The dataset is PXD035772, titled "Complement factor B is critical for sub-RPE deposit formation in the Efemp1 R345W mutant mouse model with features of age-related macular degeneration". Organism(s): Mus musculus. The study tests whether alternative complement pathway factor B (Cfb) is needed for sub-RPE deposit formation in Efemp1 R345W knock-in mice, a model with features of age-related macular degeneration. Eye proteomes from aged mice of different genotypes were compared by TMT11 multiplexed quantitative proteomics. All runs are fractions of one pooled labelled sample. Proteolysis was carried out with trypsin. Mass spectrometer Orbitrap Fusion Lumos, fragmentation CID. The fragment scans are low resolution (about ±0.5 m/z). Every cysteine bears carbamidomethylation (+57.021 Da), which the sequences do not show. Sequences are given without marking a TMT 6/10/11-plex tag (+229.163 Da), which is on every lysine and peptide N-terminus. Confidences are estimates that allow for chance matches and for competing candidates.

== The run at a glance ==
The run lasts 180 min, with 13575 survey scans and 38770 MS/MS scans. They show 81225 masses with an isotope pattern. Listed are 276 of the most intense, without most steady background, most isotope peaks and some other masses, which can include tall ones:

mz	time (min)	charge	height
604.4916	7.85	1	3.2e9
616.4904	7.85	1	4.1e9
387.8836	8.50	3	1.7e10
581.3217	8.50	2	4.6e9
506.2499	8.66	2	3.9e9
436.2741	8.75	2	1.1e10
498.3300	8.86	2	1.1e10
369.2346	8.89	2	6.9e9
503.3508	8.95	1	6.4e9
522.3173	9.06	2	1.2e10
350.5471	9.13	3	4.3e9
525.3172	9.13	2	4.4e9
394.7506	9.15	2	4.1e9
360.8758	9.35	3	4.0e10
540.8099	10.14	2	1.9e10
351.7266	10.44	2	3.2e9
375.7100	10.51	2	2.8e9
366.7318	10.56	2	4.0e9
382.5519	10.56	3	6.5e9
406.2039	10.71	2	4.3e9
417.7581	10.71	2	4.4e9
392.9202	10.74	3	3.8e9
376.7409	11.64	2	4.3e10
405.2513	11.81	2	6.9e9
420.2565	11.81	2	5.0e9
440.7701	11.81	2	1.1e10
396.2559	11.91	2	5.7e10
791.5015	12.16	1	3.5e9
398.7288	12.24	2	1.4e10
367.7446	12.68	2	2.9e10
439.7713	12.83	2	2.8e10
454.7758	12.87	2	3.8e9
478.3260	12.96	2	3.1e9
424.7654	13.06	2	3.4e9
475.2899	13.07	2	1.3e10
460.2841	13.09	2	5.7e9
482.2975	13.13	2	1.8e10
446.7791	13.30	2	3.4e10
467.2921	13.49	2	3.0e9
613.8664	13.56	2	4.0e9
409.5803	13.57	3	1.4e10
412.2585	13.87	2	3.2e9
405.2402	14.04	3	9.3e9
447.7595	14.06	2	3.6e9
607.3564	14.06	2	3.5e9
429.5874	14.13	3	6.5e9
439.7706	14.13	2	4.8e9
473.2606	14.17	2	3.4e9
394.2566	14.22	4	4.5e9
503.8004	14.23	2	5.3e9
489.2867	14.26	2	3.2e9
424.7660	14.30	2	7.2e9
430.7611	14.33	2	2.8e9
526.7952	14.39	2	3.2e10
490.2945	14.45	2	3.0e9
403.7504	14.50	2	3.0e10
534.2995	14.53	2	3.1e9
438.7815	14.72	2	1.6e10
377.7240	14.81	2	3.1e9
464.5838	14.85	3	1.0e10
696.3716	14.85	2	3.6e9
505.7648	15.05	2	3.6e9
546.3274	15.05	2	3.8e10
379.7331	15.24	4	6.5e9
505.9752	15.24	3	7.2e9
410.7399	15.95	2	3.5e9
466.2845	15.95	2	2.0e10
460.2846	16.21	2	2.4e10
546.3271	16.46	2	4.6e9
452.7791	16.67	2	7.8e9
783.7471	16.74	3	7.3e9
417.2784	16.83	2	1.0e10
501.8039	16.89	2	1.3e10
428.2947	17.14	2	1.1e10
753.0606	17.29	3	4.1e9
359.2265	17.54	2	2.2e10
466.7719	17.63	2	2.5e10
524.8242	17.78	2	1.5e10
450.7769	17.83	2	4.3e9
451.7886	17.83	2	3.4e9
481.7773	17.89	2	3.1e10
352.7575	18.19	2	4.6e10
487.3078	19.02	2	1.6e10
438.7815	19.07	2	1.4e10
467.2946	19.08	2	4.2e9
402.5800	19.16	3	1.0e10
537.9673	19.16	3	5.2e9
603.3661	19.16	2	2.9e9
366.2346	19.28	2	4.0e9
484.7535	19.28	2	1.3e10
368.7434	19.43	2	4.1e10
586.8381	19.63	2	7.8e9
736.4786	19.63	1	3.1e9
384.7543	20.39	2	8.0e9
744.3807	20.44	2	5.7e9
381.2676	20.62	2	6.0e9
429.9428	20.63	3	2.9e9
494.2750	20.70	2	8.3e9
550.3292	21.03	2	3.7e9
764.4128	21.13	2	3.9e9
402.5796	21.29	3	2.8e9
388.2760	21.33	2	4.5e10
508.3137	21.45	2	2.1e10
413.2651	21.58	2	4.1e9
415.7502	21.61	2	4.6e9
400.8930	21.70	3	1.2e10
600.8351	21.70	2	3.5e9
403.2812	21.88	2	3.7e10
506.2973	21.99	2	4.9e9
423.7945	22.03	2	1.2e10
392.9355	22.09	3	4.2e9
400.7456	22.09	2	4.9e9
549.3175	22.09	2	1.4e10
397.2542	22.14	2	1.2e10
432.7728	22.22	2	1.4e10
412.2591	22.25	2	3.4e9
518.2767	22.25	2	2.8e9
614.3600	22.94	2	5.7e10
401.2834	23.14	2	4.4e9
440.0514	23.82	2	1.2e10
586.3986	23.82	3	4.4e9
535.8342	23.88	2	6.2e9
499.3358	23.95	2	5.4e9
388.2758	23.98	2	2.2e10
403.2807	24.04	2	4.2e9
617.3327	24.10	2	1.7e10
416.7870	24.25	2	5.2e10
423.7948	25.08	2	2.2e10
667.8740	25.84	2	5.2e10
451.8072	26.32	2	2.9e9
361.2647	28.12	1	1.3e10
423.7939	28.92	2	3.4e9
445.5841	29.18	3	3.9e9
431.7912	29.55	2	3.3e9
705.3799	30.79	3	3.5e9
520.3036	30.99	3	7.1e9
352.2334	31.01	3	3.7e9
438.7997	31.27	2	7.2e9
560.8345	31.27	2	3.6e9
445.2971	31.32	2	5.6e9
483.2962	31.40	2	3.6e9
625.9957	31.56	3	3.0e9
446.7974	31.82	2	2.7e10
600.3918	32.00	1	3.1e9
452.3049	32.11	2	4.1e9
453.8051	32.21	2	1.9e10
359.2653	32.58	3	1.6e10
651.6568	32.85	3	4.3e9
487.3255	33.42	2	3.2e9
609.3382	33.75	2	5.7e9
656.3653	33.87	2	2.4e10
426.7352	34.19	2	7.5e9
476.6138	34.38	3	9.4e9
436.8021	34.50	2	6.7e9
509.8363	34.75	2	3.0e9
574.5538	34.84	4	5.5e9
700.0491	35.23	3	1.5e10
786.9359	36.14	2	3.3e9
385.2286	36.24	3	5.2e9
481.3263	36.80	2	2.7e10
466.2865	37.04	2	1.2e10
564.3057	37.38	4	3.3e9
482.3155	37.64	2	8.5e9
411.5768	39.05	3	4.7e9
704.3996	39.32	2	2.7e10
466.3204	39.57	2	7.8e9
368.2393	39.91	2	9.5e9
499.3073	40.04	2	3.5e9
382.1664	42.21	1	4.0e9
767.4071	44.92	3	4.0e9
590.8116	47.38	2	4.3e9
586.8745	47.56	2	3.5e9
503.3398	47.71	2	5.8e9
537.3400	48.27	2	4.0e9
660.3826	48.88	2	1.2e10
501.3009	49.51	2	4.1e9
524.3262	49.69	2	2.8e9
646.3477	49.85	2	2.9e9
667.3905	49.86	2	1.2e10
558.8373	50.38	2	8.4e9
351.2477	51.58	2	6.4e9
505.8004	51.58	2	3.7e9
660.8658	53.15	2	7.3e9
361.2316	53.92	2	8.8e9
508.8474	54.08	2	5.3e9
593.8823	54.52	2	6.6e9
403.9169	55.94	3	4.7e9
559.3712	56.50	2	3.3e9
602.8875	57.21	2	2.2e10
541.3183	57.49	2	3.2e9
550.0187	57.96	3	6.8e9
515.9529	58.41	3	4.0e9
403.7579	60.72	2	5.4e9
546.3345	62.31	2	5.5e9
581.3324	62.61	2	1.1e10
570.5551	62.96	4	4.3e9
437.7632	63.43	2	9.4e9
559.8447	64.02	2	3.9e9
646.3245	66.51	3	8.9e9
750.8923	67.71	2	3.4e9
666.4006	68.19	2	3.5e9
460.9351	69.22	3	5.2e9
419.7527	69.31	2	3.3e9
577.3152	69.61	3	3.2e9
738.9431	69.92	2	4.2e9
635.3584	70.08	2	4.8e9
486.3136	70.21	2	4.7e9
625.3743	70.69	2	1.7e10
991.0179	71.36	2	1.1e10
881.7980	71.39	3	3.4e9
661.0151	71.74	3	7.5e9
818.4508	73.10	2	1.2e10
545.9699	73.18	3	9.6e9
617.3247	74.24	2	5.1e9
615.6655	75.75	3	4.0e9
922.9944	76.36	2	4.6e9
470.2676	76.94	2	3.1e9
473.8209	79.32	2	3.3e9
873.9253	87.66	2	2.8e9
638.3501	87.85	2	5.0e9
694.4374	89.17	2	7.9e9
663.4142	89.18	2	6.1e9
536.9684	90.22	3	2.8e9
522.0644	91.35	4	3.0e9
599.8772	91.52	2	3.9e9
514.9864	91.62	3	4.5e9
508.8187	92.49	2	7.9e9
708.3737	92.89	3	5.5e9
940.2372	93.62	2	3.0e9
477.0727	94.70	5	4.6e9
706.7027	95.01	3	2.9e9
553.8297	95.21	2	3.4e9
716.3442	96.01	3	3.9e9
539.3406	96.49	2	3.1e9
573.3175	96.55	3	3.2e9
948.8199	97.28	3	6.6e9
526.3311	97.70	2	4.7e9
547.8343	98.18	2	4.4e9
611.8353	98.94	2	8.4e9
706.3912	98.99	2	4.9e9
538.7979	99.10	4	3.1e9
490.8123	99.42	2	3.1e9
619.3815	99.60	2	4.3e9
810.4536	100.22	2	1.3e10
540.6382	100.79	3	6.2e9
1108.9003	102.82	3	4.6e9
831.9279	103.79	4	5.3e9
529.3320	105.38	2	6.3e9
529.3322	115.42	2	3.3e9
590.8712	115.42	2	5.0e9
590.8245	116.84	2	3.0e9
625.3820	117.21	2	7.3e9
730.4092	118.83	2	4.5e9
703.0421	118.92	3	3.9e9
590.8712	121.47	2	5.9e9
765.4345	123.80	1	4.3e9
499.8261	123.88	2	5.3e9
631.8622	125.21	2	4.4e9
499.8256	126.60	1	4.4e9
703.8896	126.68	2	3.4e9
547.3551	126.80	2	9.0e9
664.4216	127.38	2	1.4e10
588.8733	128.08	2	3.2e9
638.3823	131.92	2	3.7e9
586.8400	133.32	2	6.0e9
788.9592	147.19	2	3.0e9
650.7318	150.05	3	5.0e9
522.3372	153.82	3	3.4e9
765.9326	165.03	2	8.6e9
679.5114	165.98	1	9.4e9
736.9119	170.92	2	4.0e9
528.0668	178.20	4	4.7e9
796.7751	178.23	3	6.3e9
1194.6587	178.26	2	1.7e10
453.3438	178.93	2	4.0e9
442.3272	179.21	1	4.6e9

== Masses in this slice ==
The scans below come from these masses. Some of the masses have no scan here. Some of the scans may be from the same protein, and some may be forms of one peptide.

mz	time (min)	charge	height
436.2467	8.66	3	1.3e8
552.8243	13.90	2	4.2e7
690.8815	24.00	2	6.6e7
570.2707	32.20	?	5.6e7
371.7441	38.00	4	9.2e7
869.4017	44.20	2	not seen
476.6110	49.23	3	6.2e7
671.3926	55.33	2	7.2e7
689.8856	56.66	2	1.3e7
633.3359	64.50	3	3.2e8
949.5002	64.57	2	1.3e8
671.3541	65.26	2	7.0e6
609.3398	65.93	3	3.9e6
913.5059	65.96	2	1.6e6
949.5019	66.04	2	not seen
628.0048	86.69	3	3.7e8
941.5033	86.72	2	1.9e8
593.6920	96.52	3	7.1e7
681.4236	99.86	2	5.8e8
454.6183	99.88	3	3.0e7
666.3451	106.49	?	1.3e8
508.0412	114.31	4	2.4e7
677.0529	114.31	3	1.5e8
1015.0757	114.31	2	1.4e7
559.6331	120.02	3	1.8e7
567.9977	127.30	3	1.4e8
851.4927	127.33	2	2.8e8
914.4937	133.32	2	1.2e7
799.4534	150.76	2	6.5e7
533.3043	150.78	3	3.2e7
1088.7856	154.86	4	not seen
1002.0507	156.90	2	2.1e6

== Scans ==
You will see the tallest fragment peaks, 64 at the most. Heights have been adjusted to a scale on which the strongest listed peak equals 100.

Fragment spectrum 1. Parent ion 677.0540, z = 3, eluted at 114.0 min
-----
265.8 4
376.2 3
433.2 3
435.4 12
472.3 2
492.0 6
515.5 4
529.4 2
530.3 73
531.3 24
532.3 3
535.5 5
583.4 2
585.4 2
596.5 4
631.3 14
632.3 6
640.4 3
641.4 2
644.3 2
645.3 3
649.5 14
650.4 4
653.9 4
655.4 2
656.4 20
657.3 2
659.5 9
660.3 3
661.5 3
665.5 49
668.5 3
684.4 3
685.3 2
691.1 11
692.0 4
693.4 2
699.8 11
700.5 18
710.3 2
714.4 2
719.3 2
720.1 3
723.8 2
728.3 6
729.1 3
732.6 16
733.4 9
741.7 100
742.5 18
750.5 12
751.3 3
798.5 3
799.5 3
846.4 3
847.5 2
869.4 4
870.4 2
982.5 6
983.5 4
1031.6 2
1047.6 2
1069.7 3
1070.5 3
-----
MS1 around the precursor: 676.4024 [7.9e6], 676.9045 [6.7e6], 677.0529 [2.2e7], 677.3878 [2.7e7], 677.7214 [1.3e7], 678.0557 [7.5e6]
Candidates, best first:
1) GNLAVNALSNNTTPGK [confident, 99%]
Identified fragments: 741.7 b13-18^2; 530.3 y3; 531.3 y3+i; 656.4 a5; 649.5 b11^2; 631.3 y4; 435.4 b7^2; 750.5 b13^2; 691.1 b12-18^2; 699.8 b12^2; 982.5 b8; 632.3 y4+i; 535.5 b9^2; 983.5 b8+i; 869.4 b7; 376.2 y1; 798.5 b6; 1069.7 b9; 684.4 b5; 846.4 y6; 433.2 y2; 1070.5 b9+i; 870.4 b7+i; 585.4 b4; 1047.6 y8; 847.5 y6+i

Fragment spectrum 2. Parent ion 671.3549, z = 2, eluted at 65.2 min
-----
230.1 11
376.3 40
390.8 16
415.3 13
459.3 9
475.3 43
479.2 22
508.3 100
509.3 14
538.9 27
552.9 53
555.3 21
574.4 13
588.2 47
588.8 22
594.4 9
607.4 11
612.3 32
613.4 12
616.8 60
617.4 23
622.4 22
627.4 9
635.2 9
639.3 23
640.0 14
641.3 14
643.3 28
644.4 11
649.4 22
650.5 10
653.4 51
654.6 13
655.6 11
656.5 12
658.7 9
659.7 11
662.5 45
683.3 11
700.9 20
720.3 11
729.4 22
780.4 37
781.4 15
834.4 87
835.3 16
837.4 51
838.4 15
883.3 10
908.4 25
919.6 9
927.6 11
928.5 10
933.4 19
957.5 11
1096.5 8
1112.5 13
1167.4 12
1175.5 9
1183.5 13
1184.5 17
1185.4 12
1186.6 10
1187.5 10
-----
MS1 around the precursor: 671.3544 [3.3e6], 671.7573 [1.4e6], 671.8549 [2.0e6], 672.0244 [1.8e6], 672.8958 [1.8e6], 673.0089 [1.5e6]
Candidates, best first:
1) TQYPDVYAR [fairly confident, 95%]
Identified fragments: 508.3 y4; 834.4 b5; 662.5 parent-18^2; 622.4 b3; 933.4 b6; 835.3 b5+i; 509.3 y4+i; 1167.4 b8; 720.3 y6; 883.3 y7; 459.3 b2; 594.4 a3; 1096.5 b7

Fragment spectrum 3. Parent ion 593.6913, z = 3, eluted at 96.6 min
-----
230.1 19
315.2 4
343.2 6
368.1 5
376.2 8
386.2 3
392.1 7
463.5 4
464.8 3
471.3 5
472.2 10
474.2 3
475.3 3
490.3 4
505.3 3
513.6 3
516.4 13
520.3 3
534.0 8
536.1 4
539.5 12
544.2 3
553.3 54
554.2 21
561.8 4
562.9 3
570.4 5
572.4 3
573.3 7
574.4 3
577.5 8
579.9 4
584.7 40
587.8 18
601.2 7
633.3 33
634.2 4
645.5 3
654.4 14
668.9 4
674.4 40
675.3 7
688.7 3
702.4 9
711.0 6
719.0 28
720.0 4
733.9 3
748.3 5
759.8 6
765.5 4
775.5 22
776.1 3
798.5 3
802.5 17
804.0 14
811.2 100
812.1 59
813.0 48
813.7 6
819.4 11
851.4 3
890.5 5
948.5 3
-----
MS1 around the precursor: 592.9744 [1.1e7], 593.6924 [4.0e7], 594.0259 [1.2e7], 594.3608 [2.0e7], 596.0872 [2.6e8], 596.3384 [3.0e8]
Candidates, best first:
1) IEEFKPSNK [confident, 99%]
Identified fragments: 553.3 b5^2; 674.4 y4; 719.0 y8^2; 587.8 parent-18^3; 654.4 y7^2; 516.4 y5^2; 472.2 b2; 702.4 b8^2; 376.2 y1; 601.2 b3; 675.3 y4+i; 573.3 a3; 343.2 b1; 748.3 b4; 315.2 a1; 490.3 y2

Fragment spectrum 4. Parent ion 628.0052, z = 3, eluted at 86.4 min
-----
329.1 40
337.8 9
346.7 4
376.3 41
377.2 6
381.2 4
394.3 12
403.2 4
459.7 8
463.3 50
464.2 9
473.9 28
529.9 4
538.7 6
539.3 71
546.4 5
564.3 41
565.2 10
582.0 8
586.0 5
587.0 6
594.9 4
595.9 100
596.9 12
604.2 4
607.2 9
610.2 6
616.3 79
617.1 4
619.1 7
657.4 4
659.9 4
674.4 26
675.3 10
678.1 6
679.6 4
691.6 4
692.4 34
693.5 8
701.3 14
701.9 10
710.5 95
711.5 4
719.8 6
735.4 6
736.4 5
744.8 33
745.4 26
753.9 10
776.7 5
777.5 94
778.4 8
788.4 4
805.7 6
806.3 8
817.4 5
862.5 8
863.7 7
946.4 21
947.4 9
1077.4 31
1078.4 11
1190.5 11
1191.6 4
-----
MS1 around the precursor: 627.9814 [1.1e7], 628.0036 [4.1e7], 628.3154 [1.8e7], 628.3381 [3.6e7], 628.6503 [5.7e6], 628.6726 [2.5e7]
Candidates, best first:
1) EVSSNAEMIQTSK [confident, 99%]
Identified fragments: 595.9 b9^2; 710.5 b11^2; 539.3 b8^2; 463.3 y2; 376.3 y1; 564.3 y3; 692.4 y4; 744.8 b12-18^2; 1077.4 b8; 473.9 b7^2; 674.4 y4-18; 946.4 b7; 701.3 b11-18^2; 1190.5 b9; 1078.4 b8+i; 753.9 b12^2; 565.2 y3+i; 464.2 y2+i; 947.4 b7+i; 693.5 y4+i; 459.7 y6-18^2; 377.2 y1+i; 817.4 b6; 546.4 y3-18; 346.7 y4^2; 788.4 y5-17; 659.9 b10^2; 1191.6 b9+i; 403.2 y5^2

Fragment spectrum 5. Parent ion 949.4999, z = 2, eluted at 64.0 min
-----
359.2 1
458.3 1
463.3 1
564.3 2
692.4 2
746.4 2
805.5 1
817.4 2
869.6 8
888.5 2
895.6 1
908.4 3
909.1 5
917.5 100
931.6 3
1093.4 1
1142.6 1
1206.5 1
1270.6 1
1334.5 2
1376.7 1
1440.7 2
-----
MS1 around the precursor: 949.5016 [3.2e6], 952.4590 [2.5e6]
Compared with scan 4, the neutral mass is about 15.99 Da heavier. The peaks in common include that scan's b6, y2, y3 and y4. Moved by the same mass: that scan's b9 to 1206.5.
Candidates, best first:
1) EVSSNAEM[Oxidation]IQTSK [fairly confident, 90%]
Identified fragments: 692.4 y4; 817.4 b6; 746.4 b5; 564.3 y3; 458.3 b2; 463.3 y2; 1206.5 b9; 805.5 y5

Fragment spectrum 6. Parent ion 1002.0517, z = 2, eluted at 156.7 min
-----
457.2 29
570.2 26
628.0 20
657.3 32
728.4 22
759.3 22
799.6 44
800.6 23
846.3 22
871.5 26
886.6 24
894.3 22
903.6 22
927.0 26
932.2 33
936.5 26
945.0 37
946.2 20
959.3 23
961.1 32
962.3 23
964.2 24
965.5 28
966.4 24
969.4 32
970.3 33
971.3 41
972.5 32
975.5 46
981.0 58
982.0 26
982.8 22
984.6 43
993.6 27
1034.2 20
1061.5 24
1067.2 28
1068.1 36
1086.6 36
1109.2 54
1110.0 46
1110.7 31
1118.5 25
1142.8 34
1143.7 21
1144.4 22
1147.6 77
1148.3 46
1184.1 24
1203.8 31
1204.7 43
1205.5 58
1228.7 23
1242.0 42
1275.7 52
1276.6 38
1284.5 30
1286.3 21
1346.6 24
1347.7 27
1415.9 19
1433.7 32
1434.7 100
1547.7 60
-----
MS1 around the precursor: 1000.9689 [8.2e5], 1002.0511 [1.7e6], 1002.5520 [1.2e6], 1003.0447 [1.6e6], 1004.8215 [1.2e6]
Candidates, best first:
1) NIISAASLSASPTELGSR [confident, 99%]
Identified fragments: 1275.7 y13; 799.6 b6; 1204.7 y12; 1276.6 y13+i; 1086.6 b9; 1433.7 y15; 657.3 b4; 457.2 b2; 570.2 b3; 886.6 b7; 1346.6 y14; 800.6 b6+i; 846.3 y8; 759.3 y7; 728.4 b5

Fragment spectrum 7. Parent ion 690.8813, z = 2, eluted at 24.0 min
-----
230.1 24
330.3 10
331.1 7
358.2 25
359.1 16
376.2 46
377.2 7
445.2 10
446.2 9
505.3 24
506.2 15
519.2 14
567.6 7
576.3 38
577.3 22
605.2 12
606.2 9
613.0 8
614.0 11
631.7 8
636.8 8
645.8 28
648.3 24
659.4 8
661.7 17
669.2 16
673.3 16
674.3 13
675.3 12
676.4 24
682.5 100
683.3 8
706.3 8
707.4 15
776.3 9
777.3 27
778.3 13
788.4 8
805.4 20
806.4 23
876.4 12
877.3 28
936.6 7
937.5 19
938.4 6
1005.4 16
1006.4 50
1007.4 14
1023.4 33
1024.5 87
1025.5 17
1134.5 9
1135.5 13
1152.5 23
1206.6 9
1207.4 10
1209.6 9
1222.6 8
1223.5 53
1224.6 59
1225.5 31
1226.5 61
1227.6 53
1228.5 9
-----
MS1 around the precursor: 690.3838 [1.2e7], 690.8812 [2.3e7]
Candidates, best first:
1) QSCTVAEK [confident, 99%]
Identified fragments: 376.2 y1; 576.3 y3; 1023.4 y7; 777.3 a5; 358.2 b1; 505.3 y2; 805.4 b5; 1005.4 b7; 876.4 b6; 605.2 b3; 445.2 b2; 330.3 a1; 776.3 y5; 788.4 b5-17; 706.3 b4; 377.2 y1+i; 936.6 y6

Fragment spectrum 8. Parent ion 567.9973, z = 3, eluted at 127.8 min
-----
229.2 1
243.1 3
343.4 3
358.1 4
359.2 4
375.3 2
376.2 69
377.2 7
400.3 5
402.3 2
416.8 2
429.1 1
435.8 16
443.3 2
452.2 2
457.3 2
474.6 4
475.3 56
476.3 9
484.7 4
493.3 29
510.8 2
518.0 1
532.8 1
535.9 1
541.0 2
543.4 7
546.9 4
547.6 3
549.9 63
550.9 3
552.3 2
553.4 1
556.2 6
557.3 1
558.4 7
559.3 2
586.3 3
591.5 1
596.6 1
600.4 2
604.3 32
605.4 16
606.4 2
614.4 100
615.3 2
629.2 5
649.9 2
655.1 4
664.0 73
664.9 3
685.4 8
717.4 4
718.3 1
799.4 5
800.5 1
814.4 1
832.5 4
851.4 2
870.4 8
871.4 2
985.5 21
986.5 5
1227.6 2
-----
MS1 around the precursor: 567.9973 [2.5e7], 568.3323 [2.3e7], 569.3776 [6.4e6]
Candidates, best first:
1) ALEAANADLEVK [confident, 99%]
Identified fragments: 614.4 b4 or b10^2; 664.0 b11^2; 376.2 y1; 549.9 b9^2; 475.3 y2; 604.3 y3; 493.3 b8^2; 985.5 b8; 605.4 y3+i; 435.8 b7^2; 476.3 y2+i; 685.4 b5; 870.4 b7; 377.2 y1+i; 543.4 b3; 400.3 b6^2; 986.5 b8+i; 799.4 b6; 832.5 y5; 717.4 y4; 541.0 b9-18^2; 1227.6 b10; 871.4 b7+i; 800.5 b6+i; 718.3 y4+i

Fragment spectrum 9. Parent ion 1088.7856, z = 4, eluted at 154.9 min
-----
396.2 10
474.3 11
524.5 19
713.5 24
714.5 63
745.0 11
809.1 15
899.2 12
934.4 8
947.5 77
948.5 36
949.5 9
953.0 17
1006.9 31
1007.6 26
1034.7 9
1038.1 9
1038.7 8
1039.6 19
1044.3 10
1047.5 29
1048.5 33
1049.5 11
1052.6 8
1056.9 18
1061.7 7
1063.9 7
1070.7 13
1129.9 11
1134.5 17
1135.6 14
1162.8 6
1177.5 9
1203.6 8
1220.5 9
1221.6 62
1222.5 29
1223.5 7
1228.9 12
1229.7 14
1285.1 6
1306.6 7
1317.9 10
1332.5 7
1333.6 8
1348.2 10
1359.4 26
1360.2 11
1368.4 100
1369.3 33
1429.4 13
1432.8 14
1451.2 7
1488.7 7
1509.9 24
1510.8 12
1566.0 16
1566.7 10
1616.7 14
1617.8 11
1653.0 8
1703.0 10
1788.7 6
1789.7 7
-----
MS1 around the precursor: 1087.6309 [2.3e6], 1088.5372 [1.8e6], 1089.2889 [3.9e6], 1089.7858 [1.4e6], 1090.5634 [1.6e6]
Candidates, best first:
1) NQM[Oxidation]GGSNISSPGLQPSTQLSNLGSTETLEETPSGSQDK as its M+1 isotope [leaning, 75%]
2) NQM[Oxidation]GGSNISSPGLQPSTQLSN[Deamidated]LGSTETLEETPSGSQDK [doubtful, 10%]
3) something unlisted [doubtful, 15%]
Deamidation and a 13C precursor both add about 1 Da.
Identified fragments, assuming the first: 1368.4 y24^2; 947.5 y7; 1221.6 b10; 948.5 y7+i; 1048.5 y8; 1047.5 b8; 1222.5 b10+i; 1359.4 y24-18^2; 1134.5 b9; 1566.0 y28^2; 809.1 b14^2; 1616.7 b14; 1135.6 b9+i; 1228.9 b22^2; 1617.8 b14+i; 474.3 y7^2 or y2-17; 745.0 b13^2; 1049.5 y8+i; 1703.0 b31^2; 1177.5 y9; 1653.0 y30^2; 1203.6 b10-18; 934.4 b7; 1306.6 y10; 1061.7 y18^2

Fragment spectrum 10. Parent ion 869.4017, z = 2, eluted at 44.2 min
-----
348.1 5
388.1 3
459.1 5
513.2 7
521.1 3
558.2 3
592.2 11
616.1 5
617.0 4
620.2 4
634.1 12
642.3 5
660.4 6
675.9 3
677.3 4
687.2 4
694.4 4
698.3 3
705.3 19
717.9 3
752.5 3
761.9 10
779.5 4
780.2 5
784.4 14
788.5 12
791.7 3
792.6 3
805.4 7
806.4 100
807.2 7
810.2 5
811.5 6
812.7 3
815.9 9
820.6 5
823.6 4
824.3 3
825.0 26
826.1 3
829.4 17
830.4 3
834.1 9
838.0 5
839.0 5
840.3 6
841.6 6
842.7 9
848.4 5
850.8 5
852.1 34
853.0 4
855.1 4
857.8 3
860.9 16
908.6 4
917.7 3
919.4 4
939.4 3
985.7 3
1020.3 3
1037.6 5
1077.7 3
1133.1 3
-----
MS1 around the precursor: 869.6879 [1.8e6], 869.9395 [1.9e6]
Candidates, best first: no reliable match

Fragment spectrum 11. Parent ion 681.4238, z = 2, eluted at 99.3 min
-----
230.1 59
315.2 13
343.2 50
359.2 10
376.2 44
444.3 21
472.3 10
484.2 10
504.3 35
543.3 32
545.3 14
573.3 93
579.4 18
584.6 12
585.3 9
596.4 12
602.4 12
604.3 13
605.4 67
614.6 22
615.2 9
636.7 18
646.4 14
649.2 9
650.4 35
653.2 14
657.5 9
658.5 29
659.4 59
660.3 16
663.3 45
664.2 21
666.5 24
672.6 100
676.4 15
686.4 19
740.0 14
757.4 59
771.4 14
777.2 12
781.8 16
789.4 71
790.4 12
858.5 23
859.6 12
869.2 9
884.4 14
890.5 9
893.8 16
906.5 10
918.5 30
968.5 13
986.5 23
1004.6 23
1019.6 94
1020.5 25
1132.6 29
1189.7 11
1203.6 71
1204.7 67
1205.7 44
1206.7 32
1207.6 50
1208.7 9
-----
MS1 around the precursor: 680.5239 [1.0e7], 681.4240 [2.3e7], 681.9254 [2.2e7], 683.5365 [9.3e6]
Candidates, best first:
1) LTELATQK [confident, 99%]
Identified fragments: 672.6 parent-18^2; 1019.6 y7; 573.3 b3; 789.4 y5; 605.4 y3; 757.4 b5; 343.2 b1; 376.2 y1; 504.3 y2; 918.5 y6; 1020.5 y7+i; 986.5 b7; 858.5 b6; 444.3 b2; 686.4 b4; 676.4 y4; 545.3 a3; 315.2 a1; 968.5 b7-18; 790.4 y5+i; 859.6 b6+i; 359.2 y1-17

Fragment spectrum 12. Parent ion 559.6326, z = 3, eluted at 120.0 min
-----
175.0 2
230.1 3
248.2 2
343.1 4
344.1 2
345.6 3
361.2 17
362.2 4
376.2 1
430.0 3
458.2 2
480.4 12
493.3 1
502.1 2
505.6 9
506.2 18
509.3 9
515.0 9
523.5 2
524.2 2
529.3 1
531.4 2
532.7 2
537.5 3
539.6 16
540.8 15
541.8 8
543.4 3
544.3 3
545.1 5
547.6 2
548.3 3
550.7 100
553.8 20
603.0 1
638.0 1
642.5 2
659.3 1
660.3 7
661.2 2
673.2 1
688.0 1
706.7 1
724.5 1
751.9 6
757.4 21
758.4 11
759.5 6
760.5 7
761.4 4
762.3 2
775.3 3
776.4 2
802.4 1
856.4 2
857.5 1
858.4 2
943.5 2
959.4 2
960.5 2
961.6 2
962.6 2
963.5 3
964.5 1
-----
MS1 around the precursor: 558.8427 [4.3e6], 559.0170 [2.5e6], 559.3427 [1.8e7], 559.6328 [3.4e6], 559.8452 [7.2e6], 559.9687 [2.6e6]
Candidates, best first:
1) LMADVVEEETRR [fairly confident, 90%]
Identified fragments: 553.8 parent-18^3; 509.3 y8^2; 660.3 b4; 751.9 b11^2; 545.1 b3; 343.1 b1; 544.3 y4-17; 345.6 y5^2; 661.2 b4+i; 175.0 y1; 858.4 b6

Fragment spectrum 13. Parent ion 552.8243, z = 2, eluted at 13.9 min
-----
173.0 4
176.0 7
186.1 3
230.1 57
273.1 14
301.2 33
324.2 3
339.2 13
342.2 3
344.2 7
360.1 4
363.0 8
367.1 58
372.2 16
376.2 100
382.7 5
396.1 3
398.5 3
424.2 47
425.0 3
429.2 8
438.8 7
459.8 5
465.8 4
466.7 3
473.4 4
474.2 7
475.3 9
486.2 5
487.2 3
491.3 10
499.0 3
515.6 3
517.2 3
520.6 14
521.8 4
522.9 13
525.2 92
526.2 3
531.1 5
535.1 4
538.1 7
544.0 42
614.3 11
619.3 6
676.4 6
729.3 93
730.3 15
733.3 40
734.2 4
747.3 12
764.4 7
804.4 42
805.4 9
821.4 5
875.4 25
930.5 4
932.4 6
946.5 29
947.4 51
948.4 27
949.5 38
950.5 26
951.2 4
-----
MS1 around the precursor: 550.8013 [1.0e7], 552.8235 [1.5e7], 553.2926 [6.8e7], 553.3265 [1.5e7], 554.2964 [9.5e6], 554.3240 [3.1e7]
Candidates, best first:
1) AAGGQDK [confident, 99%]
Identified fragments: 376.2 y1; 729.3 b6; 367.1 y5^2; 804.4 y6; 544.0 parent-18^2; 733.3 y5; 301.2 b1; 372.2 b2; 730.3 b6+i; 273.1 a1; 614.3 b5; 491.3 y2; 805.4 y6+i; 429.2 b3; 344.2 a2; 474.2 y2-17; 676.4 y4; 619.3 y3; 486.2 b4; 734.2 y5+i

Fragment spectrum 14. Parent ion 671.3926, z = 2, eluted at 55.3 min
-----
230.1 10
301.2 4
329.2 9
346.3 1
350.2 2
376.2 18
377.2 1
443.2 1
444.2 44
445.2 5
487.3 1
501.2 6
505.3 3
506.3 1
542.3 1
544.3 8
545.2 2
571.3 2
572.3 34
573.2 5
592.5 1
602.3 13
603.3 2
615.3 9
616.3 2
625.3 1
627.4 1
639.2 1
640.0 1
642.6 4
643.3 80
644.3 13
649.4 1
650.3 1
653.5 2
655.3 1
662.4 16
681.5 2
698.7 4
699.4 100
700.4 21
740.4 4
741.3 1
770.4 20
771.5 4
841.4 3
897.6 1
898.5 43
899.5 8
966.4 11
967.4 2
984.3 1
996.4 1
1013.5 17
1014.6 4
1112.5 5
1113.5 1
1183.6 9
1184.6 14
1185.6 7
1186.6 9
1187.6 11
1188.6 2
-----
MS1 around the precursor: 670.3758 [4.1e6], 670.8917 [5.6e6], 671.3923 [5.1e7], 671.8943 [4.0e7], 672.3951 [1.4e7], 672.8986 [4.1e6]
Candidates, best first:
1) VDGAAPPEK [confident, 99%]
Identified fragments: 699.4 y4; 643.3 b5; 444.2 b2; 898.5 y7; 572.3 b4; 700.4 y4+i; 770.4 y5; 376.2 y1; 1013.5 y8; 662.4 parent-18^2; 644.3 b5+i; 602.3 y3; 966.4 b8; 615.3 a5; 329.2 b1; 544.3 a4; 899.5 y7+i; 501.2 b3; 445.2 b2+i; 573.2 b4+i; 740.4 b6; 301.2 a1; 1014.6 y8+i; 771.5 y5+i; 841.4 y6; 505.3 y2; 967.4 b8+i; 603.3 y3+i; 625.3 b5-18; 377.2 y1+i; 741.3 b6+i; 506.3 y2+i

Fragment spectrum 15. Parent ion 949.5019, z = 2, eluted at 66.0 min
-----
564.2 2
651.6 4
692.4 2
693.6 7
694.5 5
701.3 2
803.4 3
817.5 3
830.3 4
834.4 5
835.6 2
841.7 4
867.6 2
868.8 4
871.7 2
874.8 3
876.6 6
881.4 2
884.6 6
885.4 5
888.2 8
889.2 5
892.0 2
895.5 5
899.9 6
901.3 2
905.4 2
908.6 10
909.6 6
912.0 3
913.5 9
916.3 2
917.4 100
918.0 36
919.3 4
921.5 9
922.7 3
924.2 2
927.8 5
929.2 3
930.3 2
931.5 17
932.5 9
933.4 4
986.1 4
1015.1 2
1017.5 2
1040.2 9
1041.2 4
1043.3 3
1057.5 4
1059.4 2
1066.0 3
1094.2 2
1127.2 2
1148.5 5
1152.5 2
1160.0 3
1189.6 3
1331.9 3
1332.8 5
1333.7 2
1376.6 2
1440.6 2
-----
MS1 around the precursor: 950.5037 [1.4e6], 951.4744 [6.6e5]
Same precursor as scan 5, but 2 min later. Shared peaks include that scan's b6, y3 and y4.
Candidates, best first:
1) EVSSNAEM[Oxidation]IQTSK [leaning, 65%]
2) EVYLFERIDSQNR [doubtful, 5%]
3) something unlisted [doubtful, 30%]
The evidence is split between these peptides.
Identified fragments, assuming the first: 1189.6 b9-17; 817.5 b6; 1152.5 y8; 564.2 y3; 1440.6 y11; 692.4 y4

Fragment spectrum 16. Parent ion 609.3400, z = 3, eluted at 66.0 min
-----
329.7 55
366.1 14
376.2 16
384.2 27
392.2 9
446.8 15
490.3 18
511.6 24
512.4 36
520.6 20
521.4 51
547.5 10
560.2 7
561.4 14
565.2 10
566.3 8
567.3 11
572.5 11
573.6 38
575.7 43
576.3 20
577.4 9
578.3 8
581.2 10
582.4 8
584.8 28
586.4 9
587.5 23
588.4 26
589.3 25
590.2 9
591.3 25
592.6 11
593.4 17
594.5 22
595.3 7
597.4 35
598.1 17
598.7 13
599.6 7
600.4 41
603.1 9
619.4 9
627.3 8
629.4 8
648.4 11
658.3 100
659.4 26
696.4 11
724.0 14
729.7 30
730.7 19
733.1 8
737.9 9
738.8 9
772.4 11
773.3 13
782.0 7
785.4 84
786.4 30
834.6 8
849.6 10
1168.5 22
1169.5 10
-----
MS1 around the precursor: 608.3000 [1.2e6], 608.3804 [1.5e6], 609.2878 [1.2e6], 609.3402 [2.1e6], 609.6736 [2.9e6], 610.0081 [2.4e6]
Candidates, best first:
1) VPTEEPGTQPANK [confident, 99%]
Identified fragments: 658.3 y4; 785.4 b5; 329.7 y4^2; 521.4 y8^2; 575.7 b9-18^2; 786.4 y5; 584.8 b9^2; 659.4 y4+i; 1168.5 b9; 490.3 y2; 376.2 y1; 561.4 y3; 1169.5 b9+i

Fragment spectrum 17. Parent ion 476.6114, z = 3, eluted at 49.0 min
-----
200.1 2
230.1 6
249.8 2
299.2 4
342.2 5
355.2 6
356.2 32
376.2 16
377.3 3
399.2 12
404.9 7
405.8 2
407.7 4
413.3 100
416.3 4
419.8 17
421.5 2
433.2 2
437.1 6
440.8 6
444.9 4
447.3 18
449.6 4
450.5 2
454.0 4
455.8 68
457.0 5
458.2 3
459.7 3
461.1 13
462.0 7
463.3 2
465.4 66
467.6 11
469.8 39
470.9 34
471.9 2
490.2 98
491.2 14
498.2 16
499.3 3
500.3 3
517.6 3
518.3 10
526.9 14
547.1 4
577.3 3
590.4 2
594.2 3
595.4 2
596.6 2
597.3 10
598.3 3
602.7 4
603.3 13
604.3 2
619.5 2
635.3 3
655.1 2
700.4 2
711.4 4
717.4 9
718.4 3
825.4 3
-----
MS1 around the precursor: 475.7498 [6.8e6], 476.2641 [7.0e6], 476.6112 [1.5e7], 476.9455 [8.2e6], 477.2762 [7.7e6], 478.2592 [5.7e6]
Candidates, best first:
1) MHVNNINK [confident, 99%]
Identified fragments: 413.3 b5^2; 490.2 y2; 469.8 b6^2; 356.2 b4^2; 376.2 y1; 498.2 b2; 491.2 y2+i; 526.9 b7^2; 603.3 y3; 597.3 b3; 717.4 y4; 416.3 y5^2; 711.4 b4; 499.3 b2+i; 718.4 y4+i; 598.3 b3+i; 825.4 b5; 377.3 y1+i; 604.3 y3+i

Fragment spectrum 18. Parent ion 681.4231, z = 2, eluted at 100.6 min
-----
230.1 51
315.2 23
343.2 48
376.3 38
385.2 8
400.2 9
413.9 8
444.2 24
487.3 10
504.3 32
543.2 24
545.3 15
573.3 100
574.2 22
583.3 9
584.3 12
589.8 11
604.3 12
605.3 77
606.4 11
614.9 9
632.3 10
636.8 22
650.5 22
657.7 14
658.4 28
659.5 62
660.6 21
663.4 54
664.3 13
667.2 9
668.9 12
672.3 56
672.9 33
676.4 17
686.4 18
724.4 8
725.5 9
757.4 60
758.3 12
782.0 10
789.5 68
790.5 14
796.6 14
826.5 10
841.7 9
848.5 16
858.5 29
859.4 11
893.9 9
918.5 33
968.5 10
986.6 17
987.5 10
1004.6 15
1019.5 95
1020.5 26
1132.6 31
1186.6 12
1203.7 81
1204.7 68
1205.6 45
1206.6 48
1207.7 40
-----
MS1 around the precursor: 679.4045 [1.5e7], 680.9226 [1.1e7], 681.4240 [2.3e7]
Same precursor as scan 11. The peaks in common include scan 11's b7, y1, y2, y3, y4, y5, y6 and y7.
Candidates, best first:
1) LTELATQK [confident, 99%]
Identified fragments: 573.3 b3; 1019.5 y7; 605.3 y3; 789.5 y5; 757.4 b5; 672.3 parent-18^2; 343.2 b1; 376.3 y1; 918.5 y6; 504.3 y2; 858.5 b6; 1020.5 y7+i; 444.2 b2; 315.2 a1; 574.2 b3+i; 686.4 b4; 986.6 b7; 676.4 y4; 545.3 a3; 790.5 y5+i; 758.3 b5+i; 606.4 y3+i; 859.4 b6+i; 968.5 b7-18; 987.5 b7+i; 487.3 y2-17

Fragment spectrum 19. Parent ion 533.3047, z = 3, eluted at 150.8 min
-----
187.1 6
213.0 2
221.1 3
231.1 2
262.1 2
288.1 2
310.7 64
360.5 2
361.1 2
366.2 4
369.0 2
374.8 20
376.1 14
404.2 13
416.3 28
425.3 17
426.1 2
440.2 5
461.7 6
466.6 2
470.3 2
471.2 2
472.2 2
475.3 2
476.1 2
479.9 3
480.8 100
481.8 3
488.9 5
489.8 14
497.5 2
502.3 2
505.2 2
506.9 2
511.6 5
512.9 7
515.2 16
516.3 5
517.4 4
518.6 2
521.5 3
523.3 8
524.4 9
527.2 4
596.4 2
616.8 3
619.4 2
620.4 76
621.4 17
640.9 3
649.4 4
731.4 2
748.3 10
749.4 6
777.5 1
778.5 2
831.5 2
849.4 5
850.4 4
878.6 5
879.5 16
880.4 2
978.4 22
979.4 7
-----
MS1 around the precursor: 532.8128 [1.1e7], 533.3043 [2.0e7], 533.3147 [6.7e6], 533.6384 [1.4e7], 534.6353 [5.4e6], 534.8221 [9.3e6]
Candidates, best first:
1) SFANVTEPFK [confident, 99%]
Identified fragments: 480.8 b7-18^2; 620.4 y3; 310.7 y3^2; 416.3 b6-18^2; 978.4 b7; 374.8 b5^2; 425.3 b6^2; 621.4 y3+i; 489.8 b7^2; 376.1 y1; 748.3 b5; 523.3 y2; 979.4 b7+i; 849.4 b6; 649.4 b4; 505.2 y2-18

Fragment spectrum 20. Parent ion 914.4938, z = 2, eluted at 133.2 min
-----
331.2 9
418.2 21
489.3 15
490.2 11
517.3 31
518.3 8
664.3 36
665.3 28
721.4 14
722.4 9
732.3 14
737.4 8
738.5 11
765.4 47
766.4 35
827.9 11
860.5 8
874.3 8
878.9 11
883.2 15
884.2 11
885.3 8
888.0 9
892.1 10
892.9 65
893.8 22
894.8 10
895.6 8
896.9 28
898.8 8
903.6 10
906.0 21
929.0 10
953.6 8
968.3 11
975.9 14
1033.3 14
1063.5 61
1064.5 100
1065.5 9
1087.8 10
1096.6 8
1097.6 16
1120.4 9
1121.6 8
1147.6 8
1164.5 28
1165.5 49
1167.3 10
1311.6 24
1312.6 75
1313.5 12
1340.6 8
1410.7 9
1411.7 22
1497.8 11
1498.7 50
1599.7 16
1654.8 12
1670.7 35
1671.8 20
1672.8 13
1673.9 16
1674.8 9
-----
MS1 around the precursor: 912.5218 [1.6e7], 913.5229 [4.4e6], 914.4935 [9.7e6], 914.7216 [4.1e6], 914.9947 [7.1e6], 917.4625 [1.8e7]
Candidates, best first:
1) TSVFTPAYGSVTNVR [confident, 99%]
Identified fragments: 1063.5 y10; 765.4 b5; 664.3 b4; 517.3 b3; 1164.5 y11; 1311.6 y12; 418.2 b2; 489.3 a3 or y4; 732.3 y7; 1497.8 y14; 1410.7 y13; 331.2 b1; 1147.6 y11-17; 1096.6 b8; 737.4 a5; 518.3 b3+i

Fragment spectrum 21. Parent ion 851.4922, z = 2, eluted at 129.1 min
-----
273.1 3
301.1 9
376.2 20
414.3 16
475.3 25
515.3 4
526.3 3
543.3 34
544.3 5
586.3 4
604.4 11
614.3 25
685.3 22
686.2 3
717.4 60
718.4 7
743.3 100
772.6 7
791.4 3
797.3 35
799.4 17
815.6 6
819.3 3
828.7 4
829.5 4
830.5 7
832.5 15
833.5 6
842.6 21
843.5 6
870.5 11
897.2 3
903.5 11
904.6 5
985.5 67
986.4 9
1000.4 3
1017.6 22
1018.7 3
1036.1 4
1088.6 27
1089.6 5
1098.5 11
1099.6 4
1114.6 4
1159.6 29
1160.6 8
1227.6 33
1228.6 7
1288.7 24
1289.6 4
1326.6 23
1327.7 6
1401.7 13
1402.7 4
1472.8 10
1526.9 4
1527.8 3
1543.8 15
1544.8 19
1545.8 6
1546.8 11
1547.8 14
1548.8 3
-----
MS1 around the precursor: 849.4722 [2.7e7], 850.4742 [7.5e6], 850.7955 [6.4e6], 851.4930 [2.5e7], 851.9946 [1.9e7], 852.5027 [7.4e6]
Same neutral mass as scan 8, in a different charge state. The peaks in common include scan 8's b7, b8, b10, y1, y2, y3, y4 and y5.
Candidates, best first:
1) ALEAANADLEVK [confident, 99%]
Identified fragments: 985.5 b8; 717.4 y4; 543.3 b3; 1227.6 b10; 1159.6 y9; 1088.6 y8; 614.3 b4; 475.3 y2; 1288.7 y10; 1326.6 b11; 685.3 b5; 1017.6 y7; 842.6 parent-18^2; 376.2 y1; 799.4 b6; 414.3 b2; 832.5 y5; 1401.7 y11; 604.4 y3; 903.5 y6; 1098.5 b9; 870.5 b7; 986.4 b8+i; 301.1 b1; 1160.6 y9+i; 718.4 y4+i; 1228.6 b10+i; 833.5 y5+i; 815.6 y5-17; 1327.7 b11+i; 904.6 y6+i; 544.3 b3+i; 1089.6 y8+i; 1402.7 y11+i; 1289.6 y10+i; 515.3 a3; 1099.6 b9+i; 686.2 b5+i; 1018.7 y7+i; 273.1 a1

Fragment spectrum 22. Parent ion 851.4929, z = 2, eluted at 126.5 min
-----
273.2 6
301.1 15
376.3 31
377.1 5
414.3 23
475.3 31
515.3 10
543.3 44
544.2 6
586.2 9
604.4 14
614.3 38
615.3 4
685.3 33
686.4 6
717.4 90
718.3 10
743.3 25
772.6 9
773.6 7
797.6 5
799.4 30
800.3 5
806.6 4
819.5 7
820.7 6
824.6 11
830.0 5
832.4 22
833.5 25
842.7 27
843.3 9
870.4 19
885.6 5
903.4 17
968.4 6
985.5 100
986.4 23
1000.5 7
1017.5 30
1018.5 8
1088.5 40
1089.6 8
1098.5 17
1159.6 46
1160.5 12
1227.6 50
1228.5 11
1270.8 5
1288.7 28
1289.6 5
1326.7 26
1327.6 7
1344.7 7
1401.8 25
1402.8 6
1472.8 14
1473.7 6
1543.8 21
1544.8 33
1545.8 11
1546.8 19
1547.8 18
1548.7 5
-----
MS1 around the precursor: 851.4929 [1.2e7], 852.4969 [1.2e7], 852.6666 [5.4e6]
The same neutral mass as scan 8, at another charge. Recurring here: that scan's b7, b8, b10, y1, y2, y3, y4 and y5.
Candidates, best first:
1) ALEAANADLEVK [confident, 99%]
Identified fragments: 985.5 b8; 717.4 y4; 1227.6 b10; 1159.6 y9; 543.3 b3; 1088.5 y8; 614.3 b4; 685.3 b5; 475.3 y2; 376.3 y1; 799.4 b6; 1017.5 y7; 1288.7 y10; 842.7 parent-18^2; 1326.7 b11; 1401.8 y11; 986.4 b8+i; 414.3 b2; 832.4 y5; 870.4 b7; 903.4 y6; 1098.5 b9; 301.1 b1; 604.4 y3; 1160.5 y9+i; 1228.5 b10+i; 718.3 y4+i; 515.3 a3; 586.2 a4 or y3-18; 1089.6 y8+i; 1018.5 y7+i; 1327.6 b11+i; 1000.5 y7-17; 968.4 b8-17; 544.2 b3+i; 686.4 b5+i; 1402.8 y11+i; 273.2 a1; 1289.6 y10+i; 885.6 y6-18; 377.1 y1+i; 800.3 b6+i; 615.3 b4+i

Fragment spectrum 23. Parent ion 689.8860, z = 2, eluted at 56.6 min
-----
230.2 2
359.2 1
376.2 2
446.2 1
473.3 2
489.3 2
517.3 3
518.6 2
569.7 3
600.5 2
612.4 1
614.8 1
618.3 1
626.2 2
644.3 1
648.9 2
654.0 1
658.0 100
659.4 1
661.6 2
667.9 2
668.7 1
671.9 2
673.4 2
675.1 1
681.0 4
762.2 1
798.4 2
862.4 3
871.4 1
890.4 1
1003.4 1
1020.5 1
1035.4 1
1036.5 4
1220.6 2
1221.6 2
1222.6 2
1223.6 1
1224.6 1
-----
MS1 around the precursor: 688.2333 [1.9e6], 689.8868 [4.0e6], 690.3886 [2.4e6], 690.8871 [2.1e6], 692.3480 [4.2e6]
Candidates, best first:
1) ESAPM[Oxidation]ELK [fairly confident, 90%]
Identified fragments: 681.0 parent-18^2; 517.3 b3

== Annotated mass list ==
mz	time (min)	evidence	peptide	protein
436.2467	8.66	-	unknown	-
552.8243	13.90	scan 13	AAGGQDK	Prrc2b
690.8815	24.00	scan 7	QSCTVAEK	Ipo4
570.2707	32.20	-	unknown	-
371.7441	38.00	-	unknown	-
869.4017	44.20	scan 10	unknown	-
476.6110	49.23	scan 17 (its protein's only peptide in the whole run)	MHVNNINK	Naalad2 (rests on one peptide)
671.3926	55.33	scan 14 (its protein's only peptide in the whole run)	VDGAAPPEK	Adh7 (rests on one peptide)
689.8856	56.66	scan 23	ESAPM[Oxidation]ELK	Prrc2b
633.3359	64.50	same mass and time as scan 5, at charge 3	EVSSNAEM[Oxidation]IQTSK	Krt13 (or a close relative)
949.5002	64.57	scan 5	EVSSNAEM[Oxidation]IQTSK	Krt13 (or a close relative)
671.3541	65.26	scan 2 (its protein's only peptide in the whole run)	TQYPDVYAR	Crx (rests on one peptide)
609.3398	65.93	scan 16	VPTEEPGTQPANK	Rassf4
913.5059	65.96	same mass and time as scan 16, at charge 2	VPTEEPGTQPANK	Rassf4
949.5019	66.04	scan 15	EVSSNAEM[Oxidation]IQTSK (uncertain)	Krt13 (or a close relative), if the peptide is right
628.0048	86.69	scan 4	EVSSNAEMIQTSK	Krt13 (or a close relative)
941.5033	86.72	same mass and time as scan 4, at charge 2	EVSSNAEMIQTSK	Krt13 (or a close relative)
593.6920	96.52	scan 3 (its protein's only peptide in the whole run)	IEEFKPSNK	Uba6 (rests on one peptide)
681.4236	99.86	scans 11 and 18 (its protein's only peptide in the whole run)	LTELATQK	Obp1b (rests on one peptide)
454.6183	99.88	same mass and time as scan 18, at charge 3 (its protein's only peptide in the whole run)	LTELATQK	Obp1b (rests on one peptide)
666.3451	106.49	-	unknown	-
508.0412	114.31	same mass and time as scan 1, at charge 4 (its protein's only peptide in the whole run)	GNLAVNALSNNTTPGK	Aqp5 (rests on one peptide)
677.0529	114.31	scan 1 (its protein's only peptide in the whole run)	GNLAVNALSNNTTPGK	Aqp5 (rests on one peptide)
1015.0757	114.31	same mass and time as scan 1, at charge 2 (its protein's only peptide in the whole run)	GNLAVNALSNNTTPGK	Aqp5 (rests on one peptide)
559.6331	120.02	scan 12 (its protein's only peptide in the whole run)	LMADVVEEETRR	Dcp1a (rests on one peptide)
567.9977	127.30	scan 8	ALEAANADLEVK	Krt13 (or a close relative)
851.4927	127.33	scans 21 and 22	ALEAANADLEVK	Krt13 (or a close relative)
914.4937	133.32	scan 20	TSVFTPAYGSVTNVR	Rassf4 (or a close relative)
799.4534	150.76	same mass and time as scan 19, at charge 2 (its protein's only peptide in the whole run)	SFANVTEPFK	Pgghg (rests on one peptide)
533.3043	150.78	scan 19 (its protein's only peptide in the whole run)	SFANVTEPFK	Pgghg (rests on one peptide)
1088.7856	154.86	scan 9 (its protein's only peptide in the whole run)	NQM[Oxidation]GGSNISSPGLQPSTQLSNLGSTETLEETPSGSQDK as its M+1 isotope (uncertain)	Dcp1a (rests on one peptide)
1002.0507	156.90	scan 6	NIISAASLSASPTELGSR	Prrc2b

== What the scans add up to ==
- Scans 4, 5, 8, 21 and 22: 2 peptides of Keratin, type I cytoskeletal 13 (Krt13, P08730). These scans cover residues 116-127 and 298-310 of its 437 residues. Scan 15 may belong here too.
- Scans 6, 13 and 23: 3 peptides of Protein PRRC2B (Prrc2b, Q7TPM1). These scans cover residues 177-183, 216-233 and 1443-1450 of its 1486 residues.
- Scans 9 and 12: 2 peptides of mRNA-decapping enzyme 1A (Dcp1a, Q91YD3). These scans cover residues 141-152 and 191-228 of its 602 residues.
- Scans 16 and 20: 2 peptides of Ras association domain-containing protein 4 (Rassf4, Q8CB96). These scans cover residues 104-116 and 179-193 of its 322 residues. 1 of the peptides could also come from a close relative.